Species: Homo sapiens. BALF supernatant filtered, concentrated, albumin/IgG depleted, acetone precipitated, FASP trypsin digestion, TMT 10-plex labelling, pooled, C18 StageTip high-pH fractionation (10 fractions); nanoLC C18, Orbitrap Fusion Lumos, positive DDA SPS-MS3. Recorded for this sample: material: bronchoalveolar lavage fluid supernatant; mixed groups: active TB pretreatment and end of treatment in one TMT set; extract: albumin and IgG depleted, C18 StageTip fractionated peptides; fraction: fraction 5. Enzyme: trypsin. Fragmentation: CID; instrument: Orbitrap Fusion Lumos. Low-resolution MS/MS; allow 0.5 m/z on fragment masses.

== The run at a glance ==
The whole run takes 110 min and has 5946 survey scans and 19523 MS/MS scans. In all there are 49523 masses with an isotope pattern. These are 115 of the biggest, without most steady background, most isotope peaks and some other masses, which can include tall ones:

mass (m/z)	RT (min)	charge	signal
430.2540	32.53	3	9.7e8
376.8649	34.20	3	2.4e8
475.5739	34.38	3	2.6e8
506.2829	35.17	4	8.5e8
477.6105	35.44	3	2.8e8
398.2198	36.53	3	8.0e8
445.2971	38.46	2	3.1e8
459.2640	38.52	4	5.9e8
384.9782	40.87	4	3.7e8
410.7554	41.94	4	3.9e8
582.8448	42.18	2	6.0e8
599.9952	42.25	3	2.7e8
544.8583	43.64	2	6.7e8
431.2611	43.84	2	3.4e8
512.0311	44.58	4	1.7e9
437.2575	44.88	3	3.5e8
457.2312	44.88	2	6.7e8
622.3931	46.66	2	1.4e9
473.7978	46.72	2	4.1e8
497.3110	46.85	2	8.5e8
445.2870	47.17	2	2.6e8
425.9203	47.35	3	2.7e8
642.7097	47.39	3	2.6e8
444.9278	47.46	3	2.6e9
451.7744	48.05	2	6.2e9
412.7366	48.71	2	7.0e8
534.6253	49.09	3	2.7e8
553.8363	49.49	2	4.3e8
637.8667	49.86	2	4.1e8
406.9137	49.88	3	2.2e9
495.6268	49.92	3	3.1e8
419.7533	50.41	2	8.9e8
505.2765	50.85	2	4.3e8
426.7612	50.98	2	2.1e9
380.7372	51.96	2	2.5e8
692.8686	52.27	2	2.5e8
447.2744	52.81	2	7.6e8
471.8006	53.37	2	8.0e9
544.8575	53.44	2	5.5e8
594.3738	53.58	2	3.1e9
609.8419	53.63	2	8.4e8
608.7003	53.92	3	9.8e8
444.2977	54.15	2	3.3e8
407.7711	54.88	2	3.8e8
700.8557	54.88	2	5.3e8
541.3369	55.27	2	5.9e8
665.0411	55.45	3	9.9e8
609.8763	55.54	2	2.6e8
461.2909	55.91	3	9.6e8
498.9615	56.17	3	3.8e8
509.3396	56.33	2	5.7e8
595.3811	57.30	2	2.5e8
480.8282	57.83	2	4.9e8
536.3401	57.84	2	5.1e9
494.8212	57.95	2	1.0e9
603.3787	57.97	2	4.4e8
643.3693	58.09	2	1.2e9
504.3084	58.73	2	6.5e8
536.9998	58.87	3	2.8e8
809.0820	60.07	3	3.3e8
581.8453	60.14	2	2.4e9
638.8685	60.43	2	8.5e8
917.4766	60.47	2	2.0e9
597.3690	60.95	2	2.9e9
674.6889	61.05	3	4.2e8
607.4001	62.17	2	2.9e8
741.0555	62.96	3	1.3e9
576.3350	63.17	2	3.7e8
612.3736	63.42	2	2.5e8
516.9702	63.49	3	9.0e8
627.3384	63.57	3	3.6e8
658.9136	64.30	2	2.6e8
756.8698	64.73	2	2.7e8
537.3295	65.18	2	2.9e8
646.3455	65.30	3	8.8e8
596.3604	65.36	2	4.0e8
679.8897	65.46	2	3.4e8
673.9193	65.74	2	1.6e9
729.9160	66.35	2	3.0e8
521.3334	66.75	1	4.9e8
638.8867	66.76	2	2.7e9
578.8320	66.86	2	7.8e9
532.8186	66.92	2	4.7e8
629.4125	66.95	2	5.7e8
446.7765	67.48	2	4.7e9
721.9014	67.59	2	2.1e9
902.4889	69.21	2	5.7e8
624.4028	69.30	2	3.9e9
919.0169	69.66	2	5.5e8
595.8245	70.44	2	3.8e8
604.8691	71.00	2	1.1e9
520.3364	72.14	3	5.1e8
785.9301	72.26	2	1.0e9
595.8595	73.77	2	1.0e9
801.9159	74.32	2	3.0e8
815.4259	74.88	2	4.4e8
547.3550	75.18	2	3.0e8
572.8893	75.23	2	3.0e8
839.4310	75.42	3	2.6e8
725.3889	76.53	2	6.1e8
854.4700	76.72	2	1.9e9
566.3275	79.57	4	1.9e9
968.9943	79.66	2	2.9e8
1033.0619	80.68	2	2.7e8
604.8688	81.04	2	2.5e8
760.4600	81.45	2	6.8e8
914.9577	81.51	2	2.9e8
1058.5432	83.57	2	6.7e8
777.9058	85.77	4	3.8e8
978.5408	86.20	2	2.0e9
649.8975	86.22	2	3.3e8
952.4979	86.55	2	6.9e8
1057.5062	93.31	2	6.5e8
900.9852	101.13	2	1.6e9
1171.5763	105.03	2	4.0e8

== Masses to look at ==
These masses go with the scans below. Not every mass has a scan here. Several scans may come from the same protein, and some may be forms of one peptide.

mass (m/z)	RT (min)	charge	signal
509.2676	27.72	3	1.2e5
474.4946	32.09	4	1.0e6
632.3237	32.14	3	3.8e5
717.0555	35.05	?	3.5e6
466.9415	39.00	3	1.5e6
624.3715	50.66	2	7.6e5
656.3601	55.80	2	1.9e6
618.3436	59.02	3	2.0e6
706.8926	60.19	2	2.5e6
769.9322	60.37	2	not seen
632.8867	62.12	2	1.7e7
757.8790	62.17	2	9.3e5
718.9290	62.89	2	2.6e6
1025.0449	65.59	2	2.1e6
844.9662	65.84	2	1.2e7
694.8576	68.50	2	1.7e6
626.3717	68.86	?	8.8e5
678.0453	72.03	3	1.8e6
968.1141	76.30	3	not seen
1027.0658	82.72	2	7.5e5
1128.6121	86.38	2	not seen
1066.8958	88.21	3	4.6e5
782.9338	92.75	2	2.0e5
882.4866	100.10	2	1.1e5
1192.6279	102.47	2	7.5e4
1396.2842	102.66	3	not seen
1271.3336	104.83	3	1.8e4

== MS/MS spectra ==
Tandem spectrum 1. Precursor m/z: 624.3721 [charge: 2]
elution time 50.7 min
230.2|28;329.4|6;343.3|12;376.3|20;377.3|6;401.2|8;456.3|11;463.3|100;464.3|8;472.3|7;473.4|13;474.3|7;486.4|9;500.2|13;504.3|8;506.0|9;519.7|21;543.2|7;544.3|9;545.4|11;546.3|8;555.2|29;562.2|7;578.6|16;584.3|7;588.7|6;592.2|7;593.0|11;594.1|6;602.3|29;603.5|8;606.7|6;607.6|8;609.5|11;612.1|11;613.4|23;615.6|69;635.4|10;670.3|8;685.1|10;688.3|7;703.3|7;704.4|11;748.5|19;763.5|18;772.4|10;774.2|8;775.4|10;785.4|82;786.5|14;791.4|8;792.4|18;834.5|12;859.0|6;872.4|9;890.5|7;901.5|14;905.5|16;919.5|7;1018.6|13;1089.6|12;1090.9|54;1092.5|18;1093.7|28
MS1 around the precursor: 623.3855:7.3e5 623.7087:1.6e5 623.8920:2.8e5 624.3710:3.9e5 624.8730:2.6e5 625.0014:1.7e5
Peaks accounted for: 376.3 = y1; 377.3 = y1 13C; 401.2 = b2; 463.3 = y2; 464.3 = y2 13C; 472.3 = a3; 500.2 = b3; 613.4 = b4; 615.6 = precursor-H2O²⁺; 635.4 = y4; 670.3 = b5; 748.5 = y5; 785.4 = b6; 786.5 = b6 13C; 872.4 = b7
Peptide call: [TMT6plex]-GNVLGN[Deamidated]SK[TMT6plex]
Confidence in the match: near certain
Not ruled out: n/a
Source protein: Golgi membrane protein 1 (GOLM1, Q8NBJ4)

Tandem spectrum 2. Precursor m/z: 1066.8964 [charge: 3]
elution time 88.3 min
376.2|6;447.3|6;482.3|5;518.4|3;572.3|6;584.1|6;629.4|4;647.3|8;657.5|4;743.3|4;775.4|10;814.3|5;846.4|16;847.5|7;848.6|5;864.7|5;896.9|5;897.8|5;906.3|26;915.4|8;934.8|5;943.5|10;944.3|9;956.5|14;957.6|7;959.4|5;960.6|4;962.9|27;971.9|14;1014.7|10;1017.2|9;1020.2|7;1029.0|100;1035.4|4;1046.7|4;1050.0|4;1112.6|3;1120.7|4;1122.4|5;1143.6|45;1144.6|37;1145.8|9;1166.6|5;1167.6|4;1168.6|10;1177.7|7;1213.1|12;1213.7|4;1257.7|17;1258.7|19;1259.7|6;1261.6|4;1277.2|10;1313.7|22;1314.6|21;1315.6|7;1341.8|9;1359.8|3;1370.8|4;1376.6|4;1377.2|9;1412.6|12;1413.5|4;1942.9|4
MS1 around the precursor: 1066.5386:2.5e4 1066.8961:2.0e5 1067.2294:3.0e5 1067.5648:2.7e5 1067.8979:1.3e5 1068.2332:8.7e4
Peaks accounted for: 376.2 = y1; 447.3 = y2; 482.3 = b2; 518.4 = y3; 572.3 = y9²⁺; 647.3 = y4; 657.5 = b9²⁺; 775.4 = y5; 846.4 = y6; 847.5 = y6 13C; 864.7 = b13²⁺; 915.4 = b14²⁺; 943.5 = y16²⁺; 956.5 = b6; 957.6 = b6 13C; 959.4 = y7; 960.6 = y7 13C; 962.9 = b15-H2O²⁺ or b15-NH3²⁺; 971.9 = b15²⁺; 1017.2 = y17²⁺; 1029.0 = b16²⁺; 1035.4 = b7-H2O; 1046.7 = y8; 1120.7 = b18²⁺; 1143.6 = y9; 1144.6 = y9 13C; 1166.6 = b8; 1167.6 = b8 13C; 1168.6 = b19-NH3²⁺ or b19-H2O²⁺; 1213.1 = b20²⁺; 1257.7 = y10; 1313.7 = b9; 1314.6 = b9 13C; 1370.8 = y11; 1376.6 = b23²⁺; 1412.6 = b24²⁺
Peptide call: [TMT6plex]-HDPTFEPLFPSETTLNPSLAQEAAK[TMT6plex]
Confidence in the match: near certain
Not ruled out: n/a
Source protein: Sushi domain-containing protein 2 (SUSD2, Q9UGT4)

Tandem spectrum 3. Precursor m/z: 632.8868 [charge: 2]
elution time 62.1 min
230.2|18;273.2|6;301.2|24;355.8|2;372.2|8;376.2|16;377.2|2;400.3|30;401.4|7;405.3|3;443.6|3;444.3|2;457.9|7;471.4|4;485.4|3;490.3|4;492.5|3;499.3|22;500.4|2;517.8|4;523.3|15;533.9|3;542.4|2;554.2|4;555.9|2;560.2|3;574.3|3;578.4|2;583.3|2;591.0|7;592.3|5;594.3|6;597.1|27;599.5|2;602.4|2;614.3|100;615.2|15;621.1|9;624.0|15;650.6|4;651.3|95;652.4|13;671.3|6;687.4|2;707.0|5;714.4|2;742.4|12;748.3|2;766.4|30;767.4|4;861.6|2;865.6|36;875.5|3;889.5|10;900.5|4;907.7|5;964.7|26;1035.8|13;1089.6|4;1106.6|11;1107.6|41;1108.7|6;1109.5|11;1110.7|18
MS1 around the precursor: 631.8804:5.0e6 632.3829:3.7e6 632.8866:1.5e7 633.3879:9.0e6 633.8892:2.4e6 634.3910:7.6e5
Peaks accounted for: 273.2 = a1; 301.2 = b1; 372.2 = a2; 376.2 = y1; 377.2 = y1 13C; 400.3 = b2; 401.4 = b2 13C; 471.4 = a3; 499.3 = b3; 500.4 = b3 13C; 523.3 = y2; 594.3 = y3; 614.3 = b4; 615.2 = b4 13C; 624.0 = precursor-H2O²⁺; 651.3 = y4; 652.4 = y4 13C; 671.3 = b5; 714.4 = a6; 742.4 = b6; 766.4 = y5; 767.4 = y5 13C; 865.6 = y6; 889.5 = b7; 964.7 = y7
Peptide call: [TMT6plex]-AVVDGAFK[TMT6plex]
Confidence in the match: near certain
Not ruled out: n/a
Source protein: Peroxiredoxin-2 (PRDX2, P32119)

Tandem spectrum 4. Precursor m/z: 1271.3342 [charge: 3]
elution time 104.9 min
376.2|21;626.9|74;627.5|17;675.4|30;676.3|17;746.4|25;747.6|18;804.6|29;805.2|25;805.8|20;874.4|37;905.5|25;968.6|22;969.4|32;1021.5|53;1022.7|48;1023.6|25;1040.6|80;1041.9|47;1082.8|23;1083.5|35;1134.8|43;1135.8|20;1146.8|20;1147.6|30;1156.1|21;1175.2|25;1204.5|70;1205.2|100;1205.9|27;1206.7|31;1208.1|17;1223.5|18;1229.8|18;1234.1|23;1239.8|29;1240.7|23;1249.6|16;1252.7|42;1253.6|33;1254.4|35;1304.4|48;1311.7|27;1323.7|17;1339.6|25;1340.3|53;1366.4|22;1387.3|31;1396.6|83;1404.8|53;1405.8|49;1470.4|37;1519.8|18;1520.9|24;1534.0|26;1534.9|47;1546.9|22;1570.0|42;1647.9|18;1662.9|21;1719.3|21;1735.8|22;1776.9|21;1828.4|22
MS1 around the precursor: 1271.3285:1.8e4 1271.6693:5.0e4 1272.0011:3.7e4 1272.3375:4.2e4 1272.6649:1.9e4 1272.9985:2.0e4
Peaks accounted for: 376.2 = y1; 626.9 = b9²⁺; 675.4 = y4; 676.3 = y4 13C; 746.4 = y5; 805.2 = b13²⁺; 874.4 = y6; 969.4 = b16²⁺; 1021.5 = y7; 1040.6 = b7; 1083.5 = b18²⁺; 1134.8 = y8; 1135.8 = y8 13C; 1204.5 = b20²⁺; 1205.9 = y9; 1208.1 = y20-NH3²⁺ or y20-H2O²⁺; 1252.7 = b9; 1253.6 = b9 13C; 1304.4 = b22²⁺; 1323.7 = b10; 1339.6 = b23²⁺; 1396.6 = b24²⁺; 1404.8 = y11; 1405.8 = y11 13C; 1519.8 = y12; 1534.0 = b26²⁺; 1647.9 = y13; 1719.3 = b30²⁺; 1735.8 = y30²⁺; 1776.9 = y14
Peptide call: [TMT6plex]-LLQANRDPDAGIDEAQVEQDAQALFQAGELK[TMT6plex]
Confidence in the match: near certain
Not ruled out: n/a
Source protein: Annexin A5 (ANXA5, P08758)

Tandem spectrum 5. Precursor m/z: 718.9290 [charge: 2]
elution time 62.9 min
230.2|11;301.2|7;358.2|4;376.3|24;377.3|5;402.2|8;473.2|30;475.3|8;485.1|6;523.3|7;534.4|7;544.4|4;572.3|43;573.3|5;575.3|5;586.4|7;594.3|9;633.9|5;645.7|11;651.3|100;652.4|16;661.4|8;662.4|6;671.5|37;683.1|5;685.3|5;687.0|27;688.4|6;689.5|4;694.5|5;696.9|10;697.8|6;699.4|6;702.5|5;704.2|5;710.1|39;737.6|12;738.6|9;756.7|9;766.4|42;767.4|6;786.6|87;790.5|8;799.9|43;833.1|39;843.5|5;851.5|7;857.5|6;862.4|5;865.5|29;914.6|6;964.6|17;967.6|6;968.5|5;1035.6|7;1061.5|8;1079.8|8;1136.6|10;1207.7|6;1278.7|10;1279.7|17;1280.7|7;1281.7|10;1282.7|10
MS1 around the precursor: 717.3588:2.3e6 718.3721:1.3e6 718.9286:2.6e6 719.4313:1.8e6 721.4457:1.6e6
Relative to scan 3, this peptide measures about 172.08 Da heavier. Recurring here: that scan's b1, y1, y2, y3, y4, y5, y6 and y7. Moved by the same mass: that scan's b2 to 572.3 (b4 here), b3 to 671.5 (b5 here), b4 to 786.6 (b6 here), b5 to 843.5 (b7 here), b6 to 914.6 (b8 here).
Peaks accounted for: 301.2 = b1; 358.2 = y1-H2O; 376.3 = y1; 377.3 = y1 13C; 402.2 = b2; 473.2 = b3; 523.3 = y2; 544.4 = a4; 572.3 = b4; 573.3 = b4 13C; 594.3 = y3; 651.3 = y4; 652.4 = y4 13C; 671.5 = b5; 710.1 = precursor-H2O²⁺; 766.4 = y5; 767.4 = y5 13C; 786.6 = b6; 843.5 = b7; 865.5 = y6; 914.6 = b8; 964.6 = y7; 1035.6 = y8; 1061.5 = b9; 1136.6 = y9
Peptide call: [TMT6plex]-ATAVVDGAFK[TMT6plex]
Confidence in the match: near certain
Not ruled out: n/a
Source protein: Peroxiredoxin-2 (PRDX2, P32119)

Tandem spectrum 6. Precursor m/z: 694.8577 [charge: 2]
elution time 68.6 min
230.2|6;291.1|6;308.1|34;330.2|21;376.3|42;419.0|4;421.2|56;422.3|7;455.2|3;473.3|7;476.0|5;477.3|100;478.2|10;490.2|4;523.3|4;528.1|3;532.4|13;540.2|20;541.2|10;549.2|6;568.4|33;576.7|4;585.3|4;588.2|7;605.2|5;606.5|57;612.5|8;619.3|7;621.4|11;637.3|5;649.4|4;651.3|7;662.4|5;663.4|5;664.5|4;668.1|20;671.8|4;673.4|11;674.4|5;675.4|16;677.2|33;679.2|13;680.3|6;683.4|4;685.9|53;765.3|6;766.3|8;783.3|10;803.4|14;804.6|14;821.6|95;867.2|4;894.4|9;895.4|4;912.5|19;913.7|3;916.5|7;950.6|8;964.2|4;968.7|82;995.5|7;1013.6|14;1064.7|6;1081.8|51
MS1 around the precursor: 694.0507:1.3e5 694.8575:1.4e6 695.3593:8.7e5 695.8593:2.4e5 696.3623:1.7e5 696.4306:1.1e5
Peaks accounted for: 308.1 = b2; 376.3 = y1; 421.2 = b3; 422.3 = b3 13C; 477.3 = y2; 478.2 = y2 13C; 532.4 = y7-H2O²⁺; 568.4 = b4; 606.5 = y3; 612.5 = y8-H2O²⁺; 621.4 = y8²⁺; 675.4 = y4-H2O; 679.2 = b5-NH3; 680.3 = b5-NH3 13C; 685.9 = precursor-H2O²⁺; 765.3 = b6-H2O; 766.3 = b6-NH3; 783.3 = b6; 803.4 = y5-H2O; 804.6 = y5-NH3; 821.6 = y5; 894.4 = b7-H2O; 912.5 = b7; 950.6 = y6-H2O; 968.7 = y6; 995.5 = b8-H2O; 1013.6 = b8; 1064.7 = y7-NH3; 1081.8 = y7
Peptide call: FC[Carbamidomethyl]LFQSETK[TMT6plex]
Confidence in the match: near certain
Not ruled out: n/a
Source protein: Lactotransferrin (LTF, P02788)

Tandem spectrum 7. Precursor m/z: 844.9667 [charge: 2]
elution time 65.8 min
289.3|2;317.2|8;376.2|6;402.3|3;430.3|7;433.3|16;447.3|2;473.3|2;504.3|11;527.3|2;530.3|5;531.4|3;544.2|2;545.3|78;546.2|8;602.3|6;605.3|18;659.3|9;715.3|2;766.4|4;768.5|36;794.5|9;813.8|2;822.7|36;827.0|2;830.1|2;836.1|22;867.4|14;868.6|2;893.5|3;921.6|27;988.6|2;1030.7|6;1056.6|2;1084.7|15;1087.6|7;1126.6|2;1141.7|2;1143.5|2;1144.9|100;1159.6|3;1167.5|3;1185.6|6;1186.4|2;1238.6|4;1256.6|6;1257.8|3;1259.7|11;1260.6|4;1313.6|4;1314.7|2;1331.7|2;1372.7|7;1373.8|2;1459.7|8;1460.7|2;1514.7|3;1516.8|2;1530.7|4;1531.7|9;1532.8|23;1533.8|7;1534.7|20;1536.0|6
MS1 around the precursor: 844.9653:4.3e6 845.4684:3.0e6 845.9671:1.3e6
Peaks accounted for: 289.3 = a1; 317.2 = b1; 376.2 = y1; 402.3 = a2; 430.3 = b2; 433.3 = y2; 504.3 = y3; 527.3 = b3-H2O; 545.3 = b3; 546.2 = b3 13C; 602.3 = b4; 605.3 = y4; 659.3 = b5; 768.5 = y5; 794.5 = a6; 836.1 = precursor-H2O²⁺; 867.4 = y6; 868.6 = y6 13C; 893.5 = a7; 921.6 = b7; 1056.6 = a8; 1084.7 = b8; 1087.6 = y8; 1126.6 = y9-H2O; 1144.9 = y9; 1167.5 = b9-H2O; 1185.6 = b9; 1186.4 = b9 13C; 1238.6 = b10-H2O; 1256.6 = b10; 1257.8 = b10 13C; 1259.7 = y10; 1260.6 = y10 13C; 1313.6 = b11; 1314.7 = b11 13C; 1372.7 = y11; 1373.8 = y11 13C
Peptide call: [TMT6plex]-SLDGGYVYTAGK[TMT6plex]
Confidence in the match: near certain
Not ruled out: n/a
Source protein: Lactotransferrin (LTF, P02788)

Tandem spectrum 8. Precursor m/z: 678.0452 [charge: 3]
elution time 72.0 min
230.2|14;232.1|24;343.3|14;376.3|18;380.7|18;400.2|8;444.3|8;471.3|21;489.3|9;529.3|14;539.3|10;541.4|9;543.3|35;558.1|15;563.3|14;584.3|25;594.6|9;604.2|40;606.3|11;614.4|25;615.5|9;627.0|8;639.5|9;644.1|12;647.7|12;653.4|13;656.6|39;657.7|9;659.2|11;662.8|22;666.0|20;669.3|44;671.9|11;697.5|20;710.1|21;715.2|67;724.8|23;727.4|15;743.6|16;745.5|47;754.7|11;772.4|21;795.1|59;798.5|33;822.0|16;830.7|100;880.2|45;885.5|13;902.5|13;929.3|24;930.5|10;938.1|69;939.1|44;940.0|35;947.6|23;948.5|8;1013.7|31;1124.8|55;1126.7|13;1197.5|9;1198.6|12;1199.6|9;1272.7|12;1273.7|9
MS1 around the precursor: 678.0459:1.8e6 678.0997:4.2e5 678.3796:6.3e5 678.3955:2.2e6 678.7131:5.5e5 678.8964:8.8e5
Peaks accounted for: 380.7 = b4²⁺; 444.3 = y4; 489.3 = b2; 543.3 = y5; 604.2 = b3; 614.4 = y6; 615.5 = y6 13C; 653.4 = b9²⁺; 710.1 = b10²⁺; 715.2 = y13²⁺; 727.4 = y7; 745.5 = b11²⁺; 772.4 = y14²⁺; 795.1 = b12²⁺; 830.7 = b13²⁺; 880.2 = b14²⁺; 947.6 = y9; 948.5 = y9 13C; 1272.7 = y12; 1273.7 = y12 13C
Peptide call: [TMT6plex]-C[Carbamidomethyl]VDRPVEGYLAVAVVR
Confidence in the match: near certain
Not ruled out: n/a
Source protein: Lactotransferrin (LTF, P02788)

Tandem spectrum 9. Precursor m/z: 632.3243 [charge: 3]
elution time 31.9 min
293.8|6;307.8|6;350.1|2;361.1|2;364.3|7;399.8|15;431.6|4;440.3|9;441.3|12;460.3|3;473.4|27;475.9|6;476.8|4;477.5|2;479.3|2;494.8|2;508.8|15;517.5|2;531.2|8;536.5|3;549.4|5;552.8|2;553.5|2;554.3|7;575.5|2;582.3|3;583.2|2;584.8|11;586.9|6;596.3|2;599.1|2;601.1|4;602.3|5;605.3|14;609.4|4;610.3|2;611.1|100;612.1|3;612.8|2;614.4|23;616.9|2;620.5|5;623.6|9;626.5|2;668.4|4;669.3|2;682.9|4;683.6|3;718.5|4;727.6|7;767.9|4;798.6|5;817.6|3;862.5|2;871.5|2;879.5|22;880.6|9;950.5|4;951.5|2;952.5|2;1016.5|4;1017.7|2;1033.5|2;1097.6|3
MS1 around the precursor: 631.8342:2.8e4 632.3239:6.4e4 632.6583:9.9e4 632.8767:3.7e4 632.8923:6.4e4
Peaks accounted for: 399.8 = b5²⁺; 440.3 = y8²⁺; 460.3 = y4; 473.4 = b6²⁺; 475.9 = y9²⁺; 508.8 = b7²⁺; 549.4 = y10²⁺; 584.8 = y11²⁺; 605.3 = b9-H2O²⁺; 614.4 = b3 or b9²⁺; 668.4 = y6; 669.3 = y6 13C; 682.9 = b10²⁺; 718.5 = b11²⁺; 727.6 = b4; 767.9 = b12²⁺; 798.6 = b5; 817.6 = b13²⁺; 879.5 = y8; 880.6 = y8 13C; 950.5 = y9; 951.5 = y9 13C; 1016.5 = b7; 1017.7 = b7 13C; 1097.6 = y10
Peptide call: [TMT6plex]-SC[Carbamidomethyl]HLAM[Oxidation]APNHAVVSR
Confidence in the match: near certain
Not ruled out: n/a
Source protein: Lactotransferrin (LTF, P02788)

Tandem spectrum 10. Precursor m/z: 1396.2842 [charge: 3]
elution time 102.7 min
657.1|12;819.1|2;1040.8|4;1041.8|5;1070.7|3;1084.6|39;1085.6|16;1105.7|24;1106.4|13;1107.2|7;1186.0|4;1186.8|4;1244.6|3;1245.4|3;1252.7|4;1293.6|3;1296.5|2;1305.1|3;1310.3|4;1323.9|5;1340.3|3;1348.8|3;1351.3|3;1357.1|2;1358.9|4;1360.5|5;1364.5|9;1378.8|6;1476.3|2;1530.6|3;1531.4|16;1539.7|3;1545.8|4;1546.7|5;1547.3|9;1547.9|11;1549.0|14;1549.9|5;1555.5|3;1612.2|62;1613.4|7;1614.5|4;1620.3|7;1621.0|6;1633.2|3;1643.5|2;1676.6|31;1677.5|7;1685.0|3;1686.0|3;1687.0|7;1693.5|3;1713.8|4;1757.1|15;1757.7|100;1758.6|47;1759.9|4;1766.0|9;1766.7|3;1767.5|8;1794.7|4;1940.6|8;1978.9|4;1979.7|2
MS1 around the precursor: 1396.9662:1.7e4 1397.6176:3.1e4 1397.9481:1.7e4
Peaks accounted for: 1296.5 = y22²⁺; 1340.3 = y23²⁺; 1759.9 = b29²⁺
Peptide call: [TMT6plex]-GTNPC[Carbamidomethyl]SVNNGDC[Carbamidomethyl]SQLC[Carbamidomethyl]LPTSETTRSC[Carbamidomethyl]MC[Carbamidomethyl]TAGYSLR picked at isotope +3
Confidence in the match: toss-up
Not ruled out: n/a
Source protein: Prolow-density lipoprotein receptor-related protein 1 (LRP1, Q07954), if the peptide is right

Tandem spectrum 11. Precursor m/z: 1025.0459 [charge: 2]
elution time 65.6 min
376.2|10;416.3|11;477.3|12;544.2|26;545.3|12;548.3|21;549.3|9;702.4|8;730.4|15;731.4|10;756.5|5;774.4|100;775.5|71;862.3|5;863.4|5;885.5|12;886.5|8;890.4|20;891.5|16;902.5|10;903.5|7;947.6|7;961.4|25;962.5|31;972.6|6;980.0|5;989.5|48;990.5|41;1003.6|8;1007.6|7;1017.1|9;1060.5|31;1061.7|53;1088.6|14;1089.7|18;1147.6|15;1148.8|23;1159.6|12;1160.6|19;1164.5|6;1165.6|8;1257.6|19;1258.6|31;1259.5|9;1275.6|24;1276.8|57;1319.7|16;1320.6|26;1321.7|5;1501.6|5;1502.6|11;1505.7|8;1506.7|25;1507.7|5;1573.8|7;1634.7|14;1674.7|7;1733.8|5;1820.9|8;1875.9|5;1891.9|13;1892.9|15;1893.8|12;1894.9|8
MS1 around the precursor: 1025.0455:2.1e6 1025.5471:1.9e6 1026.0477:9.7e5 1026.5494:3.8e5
Peaks accounted for: 376.2 = y1; 416.3 = b2; 477.3 = y2; 544.2 = b3; 545.3 = b3 13C; 548.3 = y3; 549.3 = y3 13C; 702.4 = a4; 730.4 = b4; 756.5 = y5-H2O; 774.4 = y5; 862.3 = a5; 885.5 = y6-NH3; 886.5 = y6-NH3 13C; 890.4 = b5; 902.5 = y6; 903.5 = y6 13C; 961.4 = b6; 972.6 = y7-NH3; 989.5 = y7; 1060.5 = b7; 1088.6 = y8; 1147.6 = b8; 1159.6 = y9; 1257.6 = b9-H2O; 1258.6 = b9-NH3; 1259.5 = b9-NH3 13C; 1275.6 = b9; 1319.7 = y10; 1501.6 = b11; 1505.7 = y11
Peptide call: [TMT6plex]-SVQWC[Carbamidomethyl]AVSQPEATK[TMT6plex]
Confidence in the match: near certain
Not ruled out: n/a
Source protein: Lactotransferrin (LTF, P02788)

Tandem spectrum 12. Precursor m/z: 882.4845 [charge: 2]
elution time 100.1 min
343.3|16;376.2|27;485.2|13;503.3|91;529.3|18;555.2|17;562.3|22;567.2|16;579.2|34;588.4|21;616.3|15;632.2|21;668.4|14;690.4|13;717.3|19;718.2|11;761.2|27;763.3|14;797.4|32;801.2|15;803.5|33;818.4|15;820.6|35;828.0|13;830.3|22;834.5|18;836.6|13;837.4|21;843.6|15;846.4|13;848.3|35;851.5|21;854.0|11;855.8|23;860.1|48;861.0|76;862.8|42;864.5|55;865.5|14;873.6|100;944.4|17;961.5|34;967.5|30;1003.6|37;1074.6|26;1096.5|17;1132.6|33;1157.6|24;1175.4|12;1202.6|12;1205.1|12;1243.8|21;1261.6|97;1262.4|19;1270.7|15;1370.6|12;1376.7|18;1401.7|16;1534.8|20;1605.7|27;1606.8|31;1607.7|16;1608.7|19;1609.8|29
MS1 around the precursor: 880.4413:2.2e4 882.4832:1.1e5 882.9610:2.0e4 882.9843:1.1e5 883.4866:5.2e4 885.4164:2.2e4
Peaks accounted for: 485.2 = b3-H2O; 503.3 = b3; 632.2 = b4; 690.4 = y6; 761.2 = b5; 803.5 = y7; 830.3 = b6-H2O; 848.3 = b6; 873.6 = precursor-H2O²⁺; 961.5 = b7; 1003.6 = y9; 1074.6 = b8; 1132.6 = y10; 1157.6 = b9-H2O; 1175.4 = b9; 1243.8 = y11-H2O; 1261.6 = y11; 1270.7 = b10-H2O; 1376.7 = y12; 1401.7 = b11
Peptide call: [TMT6plex]-GTDEESILTLLTSR
Confidence in the match: near certain
Not ruled out: n/a
Source protein: Annexin A5 (ANXA5, P08758)

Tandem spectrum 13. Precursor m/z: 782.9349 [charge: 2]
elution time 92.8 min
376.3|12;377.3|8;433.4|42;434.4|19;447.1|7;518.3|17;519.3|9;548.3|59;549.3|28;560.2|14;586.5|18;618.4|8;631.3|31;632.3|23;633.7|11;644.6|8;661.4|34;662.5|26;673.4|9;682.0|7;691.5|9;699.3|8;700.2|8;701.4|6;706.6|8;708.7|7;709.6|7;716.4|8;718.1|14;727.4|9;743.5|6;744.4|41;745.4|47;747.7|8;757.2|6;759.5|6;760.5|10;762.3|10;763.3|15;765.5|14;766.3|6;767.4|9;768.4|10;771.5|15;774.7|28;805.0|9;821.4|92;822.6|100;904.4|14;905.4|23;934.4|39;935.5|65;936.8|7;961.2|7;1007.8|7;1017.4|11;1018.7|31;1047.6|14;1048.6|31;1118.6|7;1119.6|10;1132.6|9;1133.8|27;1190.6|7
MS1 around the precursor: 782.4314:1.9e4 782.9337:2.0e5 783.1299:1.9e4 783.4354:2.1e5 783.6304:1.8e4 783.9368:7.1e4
Peaks accounted for: 376.3 = y1; 433.4 = y2; 447.1 = b4; 518.3 = b5; 548.3 = y3; 549.3 = y3 13C; 631.3 = b6; 661.4 = y4; 716.4 = a7; 744.4 = b7; 821.4 = y5; 904.4 = b8; 934.4 = y6; 1017.4 = b9; 1047.6 = y7; 1118.6 = y8; 1132.6 = b10
Peptide call: LADFALLC[Carbamidomethyl]LDGK[TMT6plex]
Confidence in the match: near certain
Not ruled out: n/a
Source protein: Lactotransferrin (LTF, P02788)

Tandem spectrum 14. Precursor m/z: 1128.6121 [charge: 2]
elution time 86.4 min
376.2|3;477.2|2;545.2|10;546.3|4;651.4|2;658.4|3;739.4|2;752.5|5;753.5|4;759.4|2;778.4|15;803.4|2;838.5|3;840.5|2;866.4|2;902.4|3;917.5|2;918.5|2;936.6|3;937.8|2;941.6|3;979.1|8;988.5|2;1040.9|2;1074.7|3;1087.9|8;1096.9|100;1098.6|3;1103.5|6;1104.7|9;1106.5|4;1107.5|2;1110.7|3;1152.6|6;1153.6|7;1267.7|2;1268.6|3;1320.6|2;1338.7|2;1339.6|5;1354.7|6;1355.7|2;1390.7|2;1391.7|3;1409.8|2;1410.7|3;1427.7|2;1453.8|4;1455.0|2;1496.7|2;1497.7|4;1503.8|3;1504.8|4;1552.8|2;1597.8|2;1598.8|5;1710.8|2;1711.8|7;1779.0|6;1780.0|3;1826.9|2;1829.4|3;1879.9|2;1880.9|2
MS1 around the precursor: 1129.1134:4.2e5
Peaks accounted for: 376.2 = y1; 753.5 = y4; 803.4 = b5; 840.5 = y5; 902.4 = b6; 1354.7 = y10; 1355.7 = y10 13C; 1453.8 = y11; 1455.0 = y11 13C; 1503.8 = b12; 1552.8 = y12; 1779.0 = y14
Peptide call: [TMT6plex]-M[Oxidation]TPEVVGEQVTSYLTK[TMT6plex]
Confidence in the match: very likely
Not ruled out: n/a
Source protein: Cytosolic non-specific dipeptidase (CNDP2, Q96KP4)

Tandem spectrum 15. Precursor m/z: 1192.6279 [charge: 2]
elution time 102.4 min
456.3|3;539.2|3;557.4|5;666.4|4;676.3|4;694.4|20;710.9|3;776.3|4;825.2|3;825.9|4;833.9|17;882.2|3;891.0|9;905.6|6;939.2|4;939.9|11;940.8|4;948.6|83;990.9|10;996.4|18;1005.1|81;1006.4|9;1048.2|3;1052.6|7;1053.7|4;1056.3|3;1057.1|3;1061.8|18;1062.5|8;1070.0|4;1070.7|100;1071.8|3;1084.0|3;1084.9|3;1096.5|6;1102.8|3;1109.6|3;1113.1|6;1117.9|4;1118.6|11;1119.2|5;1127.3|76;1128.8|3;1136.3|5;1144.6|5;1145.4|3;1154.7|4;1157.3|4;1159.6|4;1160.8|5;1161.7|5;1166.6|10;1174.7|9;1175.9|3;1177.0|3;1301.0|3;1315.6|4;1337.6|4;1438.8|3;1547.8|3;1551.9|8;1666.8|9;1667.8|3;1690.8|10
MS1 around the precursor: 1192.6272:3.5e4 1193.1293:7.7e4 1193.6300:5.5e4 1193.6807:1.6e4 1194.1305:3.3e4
Peaks accounted for: 456.3 = b2; 557.4 = b3; 666.4 = a4; 694.4 = b4; 833.9 = b13²⁺; 891.0 = b14²⁺; 905.6 = b6; 948.6 = b15²⁺; 1005.1 = b16²⁺; 1052.6 = b7; 1053.7 = b7 13C; 1070.7 = b17²⁺; 1127.3 = b18²⁺; 1144.6 = y10-NH3; 1145.4 = y10-NH3 13C; 1161.7 = y10; 1166.6 = b8; 1315.6 = y12-NH3; 1337.6 = b10; 1438.8 = b11; 1551.9 = b12; 1666.8 = b13; 1667.8 = b13 13C; 1690.8 = y15
Peptide call: [TMT6plex]-IITHPNFNGNTLDNDIMLI
Confidence in the match: near certain
Not ruled out: n/a
Source protein: Trypsin (P00761, Sus scrofa), a common contaminant

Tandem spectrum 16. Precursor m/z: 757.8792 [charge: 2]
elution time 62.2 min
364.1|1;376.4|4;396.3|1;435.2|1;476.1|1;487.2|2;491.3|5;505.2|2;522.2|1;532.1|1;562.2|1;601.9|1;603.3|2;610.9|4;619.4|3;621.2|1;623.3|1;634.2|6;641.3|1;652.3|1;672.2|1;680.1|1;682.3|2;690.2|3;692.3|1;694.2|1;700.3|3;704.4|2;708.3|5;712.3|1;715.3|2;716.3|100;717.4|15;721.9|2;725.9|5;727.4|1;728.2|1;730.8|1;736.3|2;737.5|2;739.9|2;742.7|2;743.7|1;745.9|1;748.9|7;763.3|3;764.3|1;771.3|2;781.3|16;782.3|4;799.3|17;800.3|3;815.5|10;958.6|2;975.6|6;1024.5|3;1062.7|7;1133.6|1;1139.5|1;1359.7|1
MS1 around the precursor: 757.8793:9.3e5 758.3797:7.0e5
Peaks accounted for: 376.4 = y1; 491.3 = y2; 610.9 = y10²⁺; 619.4 = y4; 682.3 = b6-H2O; 700.3 = b6; 716.3 = y5; 717.4 = y5 13C; 748.9 = precursor-H2O²⁺; 771.3 = a7; 781.3 = b7-H2O; 782.3 = b7-H2O 13C; 799.3 = b7; 800.3 = b7 13C; 815.5 = y6; 975.6 = y7; 1024.5 = b10; 1062.7 = y8
Peptide call: FFSASC[Carbamidomethyl]VPGADK[TMT6plex]
Confidence in the match: near certain
Not ruled out: n/a
Source protein: Lactotransferrin (LTF, P02788)

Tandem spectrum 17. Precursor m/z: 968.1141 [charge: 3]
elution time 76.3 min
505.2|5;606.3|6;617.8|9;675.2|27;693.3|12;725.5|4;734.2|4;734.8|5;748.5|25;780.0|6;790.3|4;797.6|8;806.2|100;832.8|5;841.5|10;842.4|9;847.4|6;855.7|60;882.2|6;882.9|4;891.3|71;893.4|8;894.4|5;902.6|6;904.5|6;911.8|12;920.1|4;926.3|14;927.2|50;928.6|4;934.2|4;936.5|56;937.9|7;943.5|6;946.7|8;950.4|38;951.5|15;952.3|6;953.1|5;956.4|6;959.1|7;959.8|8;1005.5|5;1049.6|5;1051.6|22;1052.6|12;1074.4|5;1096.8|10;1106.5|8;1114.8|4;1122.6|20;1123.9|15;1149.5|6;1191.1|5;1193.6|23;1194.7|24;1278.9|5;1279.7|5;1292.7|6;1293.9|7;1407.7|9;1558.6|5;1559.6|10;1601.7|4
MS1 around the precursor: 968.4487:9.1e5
Peaks accounted for: 505.2 = y5; 606.3 = y6; 617.8 = b8²⁺; 675.2 = b4; 693.3 = y7; 748.5 = b10²⁺; 790.3 = b5; 806.2 = b11²⁺ or y8; 855.7 = b12²⁺; 891.3 = b13²⁺; 893.4 = y9; 894.4 = y9 13C; 926.3 = b14²⁺; 927.2 = b6; 950.4 = y10; 951.5 = y10 13C; 1005.5 = b16²⁺; 1051.6 = y11; 1052.6 = y11 13C; 1074.4 = b7; 1122.6 = y12; 1193.6 = y13; 1292.7 = y14; 1407.7 = y15
Peptide call: [TMT6plex]-LC[Carbamidomethyl]GDDHFC[Carbamidomethyl]NFDVAATGSLSTGTATR
Confidence in the match: near certain
Not ruled out: n/a
Source protein: Sushi domain-containing protein 2 (SUSD2, Q9UGT4)

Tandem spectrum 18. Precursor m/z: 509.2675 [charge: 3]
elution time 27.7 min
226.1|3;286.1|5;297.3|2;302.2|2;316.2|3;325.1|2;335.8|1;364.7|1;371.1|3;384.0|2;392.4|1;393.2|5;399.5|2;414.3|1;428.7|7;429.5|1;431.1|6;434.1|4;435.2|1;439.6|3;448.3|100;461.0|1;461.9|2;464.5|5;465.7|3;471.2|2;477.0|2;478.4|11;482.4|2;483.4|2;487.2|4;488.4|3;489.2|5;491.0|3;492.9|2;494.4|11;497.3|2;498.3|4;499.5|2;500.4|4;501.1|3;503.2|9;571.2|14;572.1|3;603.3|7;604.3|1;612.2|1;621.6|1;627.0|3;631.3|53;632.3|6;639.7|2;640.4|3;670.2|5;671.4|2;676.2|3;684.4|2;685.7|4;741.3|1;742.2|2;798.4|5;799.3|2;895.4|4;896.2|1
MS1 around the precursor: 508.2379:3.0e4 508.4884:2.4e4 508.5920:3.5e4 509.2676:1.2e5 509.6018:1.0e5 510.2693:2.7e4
Peaks accounted for: 316.2 = b3²⁺; 371.1 = y6²⁺; 393.2 = b5²⁺; 428.7 = b6²⁺; 434.1 = y3; 435.2 = y3 13C; 448.3 = y8²⁺; 478.4 = b7²⁺; 494.4 = b2; 503.2 = precursor-H2O³⁺; 571.2 = y4; 572.1 = y4 13C; 603.3 = a3; 631.3 = b3; 632.3 = b3 13C; 670.2 = y5; 671.4 = y5 13C; 798.4 = y7; 799.3 = y7 13C; 895.4 = y8
Peptide call: [TMT6plex]-TYHPGAVHC[Carbamidomethyl]VR
Confidence in the match: near certain
Not ruled out: n/a
Source protein: Sushi domain-containing protein 2 (SUSD2, Q9UGT4)

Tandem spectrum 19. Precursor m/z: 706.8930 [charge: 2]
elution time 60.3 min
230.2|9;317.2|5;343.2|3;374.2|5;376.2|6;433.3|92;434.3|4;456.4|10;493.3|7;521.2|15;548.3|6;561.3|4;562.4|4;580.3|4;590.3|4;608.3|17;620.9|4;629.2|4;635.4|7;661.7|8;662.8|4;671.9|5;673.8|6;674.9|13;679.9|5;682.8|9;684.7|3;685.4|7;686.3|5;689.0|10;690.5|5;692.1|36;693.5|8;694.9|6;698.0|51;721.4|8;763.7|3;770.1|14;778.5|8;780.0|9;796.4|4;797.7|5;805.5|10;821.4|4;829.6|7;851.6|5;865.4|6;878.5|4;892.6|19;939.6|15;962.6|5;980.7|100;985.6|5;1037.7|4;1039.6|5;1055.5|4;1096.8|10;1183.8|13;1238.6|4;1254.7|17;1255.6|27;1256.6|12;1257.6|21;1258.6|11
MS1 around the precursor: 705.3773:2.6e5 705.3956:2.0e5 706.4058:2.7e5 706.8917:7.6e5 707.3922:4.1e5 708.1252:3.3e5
Peaks accounted for: 317.2 = b1; 374.2 = b2; 376.2 = y1; 433.3 = y2; 434.3 = y2 13C; 493.3 = a3; 521.2 = b3; 548.3 = y3; 580.3 = a4; 590.3 = b4-H2O; 608.3 = b4; 635.4 = y4; 692.1 = y5; 693.5 = a5; 698.0 = precursor-H2O²⁺; 721.4 = b5; 778.5 = b6; 805.5 = y6; 865.4 = b7; 892.6 = y7; 962.6 = b8-H2O; 980.7 = b8; 1039.6 = y8; 1096.8 = y9
Peptide call: [TMT6plex]-SGFSLGSDGK[TMT6plex]
Confidence in the match: near certain
Not ruled out: n/a
Source protein: Prolow-density lipoprotein receptor-related protein 1 (LRP1, Q07954)

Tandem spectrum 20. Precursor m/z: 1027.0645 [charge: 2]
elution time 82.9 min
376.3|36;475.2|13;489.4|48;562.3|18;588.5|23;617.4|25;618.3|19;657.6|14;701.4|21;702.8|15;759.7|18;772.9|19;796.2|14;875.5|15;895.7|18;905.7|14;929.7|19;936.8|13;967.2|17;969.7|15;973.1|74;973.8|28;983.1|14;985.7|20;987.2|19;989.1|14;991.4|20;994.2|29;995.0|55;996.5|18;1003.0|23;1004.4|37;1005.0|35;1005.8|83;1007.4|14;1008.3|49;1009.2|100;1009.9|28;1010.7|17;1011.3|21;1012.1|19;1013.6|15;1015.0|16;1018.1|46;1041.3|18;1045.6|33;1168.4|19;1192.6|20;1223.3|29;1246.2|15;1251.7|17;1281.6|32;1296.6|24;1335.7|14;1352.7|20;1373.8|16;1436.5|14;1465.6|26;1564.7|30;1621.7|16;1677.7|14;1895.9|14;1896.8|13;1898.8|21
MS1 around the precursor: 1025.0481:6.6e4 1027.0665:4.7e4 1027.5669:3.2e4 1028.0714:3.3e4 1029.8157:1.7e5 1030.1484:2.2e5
Peaks accounted for: 376.3 = y1 or a2; 475.2 = b3; 489.4 = y2; 562.3 = b4; 588.5 = y3; 701.4 = y4; 875.5 = b7-H2O; 1008.3 = b8; 1018.1 = precursor-H2O²⁺; 1045.6 = y7; 1168.4 = b9; 1281.6 = b10; 1352.7 = b11; 1373.8 = y10-NH3; 1465.6 = b12; 1564.7 = b13; 1677.7 = b14
Peptide call: [TMT6plex]-SSASTTEDC[Carbamidomethyl]IALVLK[TMT6plex]
Confidence in the match: near certain
Not ruled out: n/a
Source protein: Lactotransferrin (LTF, P02788)

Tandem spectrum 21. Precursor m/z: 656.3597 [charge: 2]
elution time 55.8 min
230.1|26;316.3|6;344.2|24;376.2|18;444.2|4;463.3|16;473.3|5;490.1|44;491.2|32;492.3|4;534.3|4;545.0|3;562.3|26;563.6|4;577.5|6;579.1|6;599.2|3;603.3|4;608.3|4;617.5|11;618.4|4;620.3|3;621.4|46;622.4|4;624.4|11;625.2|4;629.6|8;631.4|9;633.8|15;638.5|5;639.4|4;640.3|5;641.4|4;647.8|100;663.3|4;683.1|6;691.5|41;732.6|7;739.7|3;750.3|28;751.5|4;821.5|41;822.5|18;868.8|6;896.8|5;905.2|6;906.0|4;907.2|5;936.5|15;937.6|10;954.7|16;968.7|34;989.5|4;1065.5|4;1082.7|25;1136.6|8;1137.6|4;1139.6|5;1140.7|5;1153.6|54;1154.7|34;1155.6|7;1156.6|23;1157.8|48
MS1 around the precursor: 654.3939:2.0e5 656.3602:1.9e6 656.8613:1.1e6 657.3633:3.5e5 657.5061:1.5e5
Peaks accounted for: 316.3 = a1; 344.2 = b1; 376.2 = y1; 463.3 = a2; 534.3 = a3; 562.3 = b3; 603.3 = y3-H2O; 621.4 = y3; 622.4 = y3 13C; 647.8 = precursor-H2O²⁺; 691.5 = b4; 750.3 = y4; 751.5 = y4 13C; 821.5 = y5; 936.5 = b6; 937.6 = b6 13C; 968.7 = y6
Peptide call: [TMT6plex]-NFAEMNK[TMT6plex]
Confidence in the match: near certain
Not ruled out: n/a
Source protein: Vacuolar protein sorting-associated protein 35 (VPS35, Q96QK1)

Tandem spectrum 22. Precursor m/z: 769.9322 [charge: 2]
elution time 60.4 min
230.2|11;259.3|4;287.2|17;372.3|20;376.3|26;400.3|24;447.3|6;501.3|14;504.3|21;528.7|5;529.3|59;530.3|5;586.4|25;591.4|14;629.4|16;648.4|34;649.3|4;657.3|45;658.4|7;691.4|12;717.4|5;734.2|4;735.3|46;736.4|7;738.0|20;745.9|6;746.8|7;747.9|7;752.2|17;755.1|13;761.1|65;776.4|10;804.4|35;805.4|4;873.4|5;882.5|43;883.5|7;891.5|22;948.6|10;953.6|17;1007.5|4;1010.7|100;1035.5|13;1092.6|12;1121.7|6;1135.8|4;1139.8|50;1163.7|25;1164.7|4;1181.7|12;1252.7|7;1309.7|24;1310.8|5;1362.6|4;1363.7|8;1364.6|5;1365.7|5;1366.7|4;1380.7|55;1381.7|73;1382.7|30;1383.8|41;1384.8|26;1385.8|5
Peaks accounted for: 259.3 = a1; 287.2 = b1; 372.3 = a2; 376.3 = y1; 400.3 = b2; 447.3 = y2; 501.3 = a3; 504.3 = y3; 529.3 = b3; 530.3 = b3 13C; 586.4 = b4; 591.4 = y4; 629.4 = a5; 648.4 = y5; 649.3 = y5 13C; 657.3 = b5; 658.4 = b5 13C; 717.4 = y6-H2O; 735.3 = y6; 736.4 = y6 13C; 761.1 = precursor-H2O²⁺; 776.4 = a6; 804.4 = b6; 805.4 = b6 13C; 873.4 = b7-H2O; 882.5 = y7; 883.5 = y7 13C; 891.5 = b7; 948.6 = b8; 953.6 = y8; 1007.5 = a9; 1010.7 = y9; 1035.5 = b9; 1092.6 = b10; 1121.7 = y10-H2O; 1139.8 = y10; 1163.7 = b11; 1164.7 = b11 13C; 1252.7 = y11
Peptide call: [TMT6plex]-GIEGAFSGSGAK[TMT6plex]
Confidence in the match: near certain
Not ruled out: n/a
Source protein: Cytosolic non-specific dipeptidase (CNDP2, Q96KP4)

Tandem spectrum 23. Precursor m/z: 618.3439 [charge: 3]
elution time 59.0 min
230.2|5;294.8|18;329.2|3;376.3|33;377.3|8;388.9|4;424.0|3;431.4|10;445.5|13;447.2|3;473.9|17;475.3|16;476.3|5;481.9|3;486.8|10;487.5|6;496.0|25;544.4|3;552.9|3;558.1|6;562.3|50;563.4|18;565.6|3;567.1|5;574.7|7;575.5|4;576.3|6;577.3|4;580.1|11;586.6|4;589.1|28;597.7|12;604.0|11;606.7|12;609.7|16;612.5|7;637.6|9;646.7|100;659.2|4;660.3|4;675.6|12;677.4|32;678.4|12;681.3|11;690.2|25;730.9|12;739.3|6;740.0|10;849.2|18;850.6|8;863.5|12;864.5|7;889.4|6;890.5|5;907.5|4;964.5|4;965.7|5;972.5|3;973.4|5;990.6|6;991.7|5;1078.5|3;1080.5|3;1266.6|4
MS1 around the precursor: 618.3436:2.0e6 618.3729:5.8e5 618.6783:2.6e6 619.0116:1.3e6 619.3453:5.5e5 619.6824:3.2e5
Peaks accounted for: 294.8 = b3²⁺; 376.3 = y1; 377.3 = y1 13C; 388.9 = b5²⁺; 445.5 = b6²⁺; 473.9 = y6-H2O²⁺; 475.3 = y2; 476.3 = y2 13C; 486.8 = b7-H2O²⁺; 496.0 = b7²⁺; 544.4 = y3-H2O; 562.3 = y3; 563.4 = y3 13C; 589.1 = b8²⁺; 637.6 = b9-H2O²⁺; 646.7 = b9²⁺; 677.4 = y4; 678.4 = y4 13C; 681.3 = b10-NH3²⁺ or b10-H2O²⁺; 730.9 = b11-NH3²⁺ or b11-H2O²⁺; 739.3 = b11²⁺; 863.5 = y5; 864.5 = y5 13C; 889.4 = b6; 964.5 = y6; 972.5 = b7-H2O; 990.6 = b7
Peptide call: [TMT6plex]-RSDTSLTWN[Deamidated]SVK[TMT6plex]
Confidence in the match: very likely
Not ruled out: n/a
Source protein: Lactotransferrin (LTF, P02788)

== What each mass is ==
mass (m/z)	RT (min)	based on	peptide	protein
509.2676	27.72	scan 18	[TMT6plex]-TYHPGAVHC[Carbamidomethyl]VR	SUSD2
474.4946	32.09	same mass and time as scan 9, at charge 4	[TMT6plex]-SC[Carbamidomethyl]HLAM[Oxidation]APNHAVVSR	LTF
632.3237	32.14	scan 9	[TMT6plex]-SC[Carbamidomethyl]HLAM[Oxidation]APNHAVVSR	LTF
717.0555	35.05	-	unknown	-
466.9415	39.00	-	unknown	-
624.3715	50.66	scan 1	[TMT6plex]-GNVLGN[Deamidated]SK[TMT6plex]	GOLM1
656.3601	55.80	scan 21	[TMT6plex]-NFAEMNK[TMT6plex]	VPS35
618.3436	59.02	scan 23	[TMT6plex]-RSDTSLTWN[Deamidated]SVK[TMT6plex]	LTF
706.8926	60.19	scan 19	[TMT6plex]-SGFSLGSDGK[TMT6plex]	LRP1
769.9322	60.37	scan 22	[TMT6plex]-GIEGAFSGSGAK[TMT6plex]	CNDP2
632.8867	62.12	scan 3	[TMT6plex]-AVVDGAFK[TMT6plex]	PRDX2
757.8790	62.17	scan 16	FFSASC[Carbamidomethyl]VPGADK[TMT6plex]	LTF
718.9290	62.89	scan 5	[TMT6plex]-ATAVVDGAFK[TMT6plex]	PRDX2
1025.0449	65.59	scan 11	[TMT6plex]-SVQWC[Carbamidomethyl]AVSQPEATK[TMT6plex]	LTF
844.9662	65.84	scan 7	[TMT6plex]-SLDGGYVYTAGK[TMT6plex]	LTF
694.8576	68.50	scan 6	FC[Carbamidomethyl]LFQSETK[TMT6plex]	LTF
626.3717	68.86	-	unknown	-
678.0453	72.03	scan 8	[TMT6plex]-C[Carbamidomethyl]VDRPVEGYLAVAVVR	LTF
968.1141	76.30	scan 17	[TMT6plex]-LC[Carbamidomethyl]GDDHFC[Carbamidomethyl]NFDVAATGSLSTGTATR	SUSD2
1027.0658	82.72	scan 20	[TMT6plex]-SSASTTEDC[Carbamidomethyl]IALVLK[TMT6plex]	LTF
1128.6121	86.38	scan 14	[TMT6plex]-M[Oxidation]TPEVVGEQVTSYLTK[TMT6plex]	CNDP2
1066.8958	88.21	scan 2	[TMT6plex]-HDPTFEPLFPSETTLNPSLAQEAAK[TMT6plex]	SUSD2
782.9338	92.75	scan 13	LADFALLC[Carbamidomethyl]LDGK[TMT6plex]	LTF
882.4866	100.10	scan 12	[TMT6plex]-GTDEESILTLLTSR	ANXA5
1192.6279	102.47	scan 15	[TMT6plex]-IITHPNFNGNTLDNDIMLI	Trypsin (P00761) of Sus scrofa, a contaminant
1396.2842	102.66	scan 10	[TMT6plex]-GTNPC[Carbamidomethyl]SVNNGDC[Carbamidomethyl]SQLC[Carbamidomethyl]LPTSETTRSC[Carbamidomethyl]MC[Carbamidomethyl]TAGYSLR picked at isotope +3 (uncertain)	LRP1, if the peptide is right
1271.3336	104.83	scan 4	[TMT6plex]-LLQANRDPDAGIDEAQVEQDAQALFQAGELK[TMT6plex]	ANXA5

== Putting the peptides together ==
- Scans 2, 17 and 18: 3 peptides of Sushi domain-containing protein 2 (SUSD2, Q9UGT4). These scans cover residues 342-352 and 657-706 of its 822 residues.
- Scans 3 and 5: 2 peptides of Peroxiredoxin-2 (PRDX2, P32119). These scans cover residues 17-26 of its 198 residues.
- Scans 4 and 12: 2 peptides of Annexin A5 (ANXA5, P08758). These scans cover residues 32-45 and 156-186 of its 320 residues.
- Scans 6, 7, 8, 9, 11, 13, 16, 20 and 23: 9 peptides of Lactotransferrin (LTF, P02788). These scans cover residues 24-37, 171-182, 391-405, 412-423, 446-473, 587-598, 607-621 and 650-658 of its 710 residues.
- Scans 14 and 22: 2 peptides of Cytosolic non-specific dipeptidase (CNDP2, Q96KP4). These scans cover residues 318-329 and 348-363 of its 475 residues.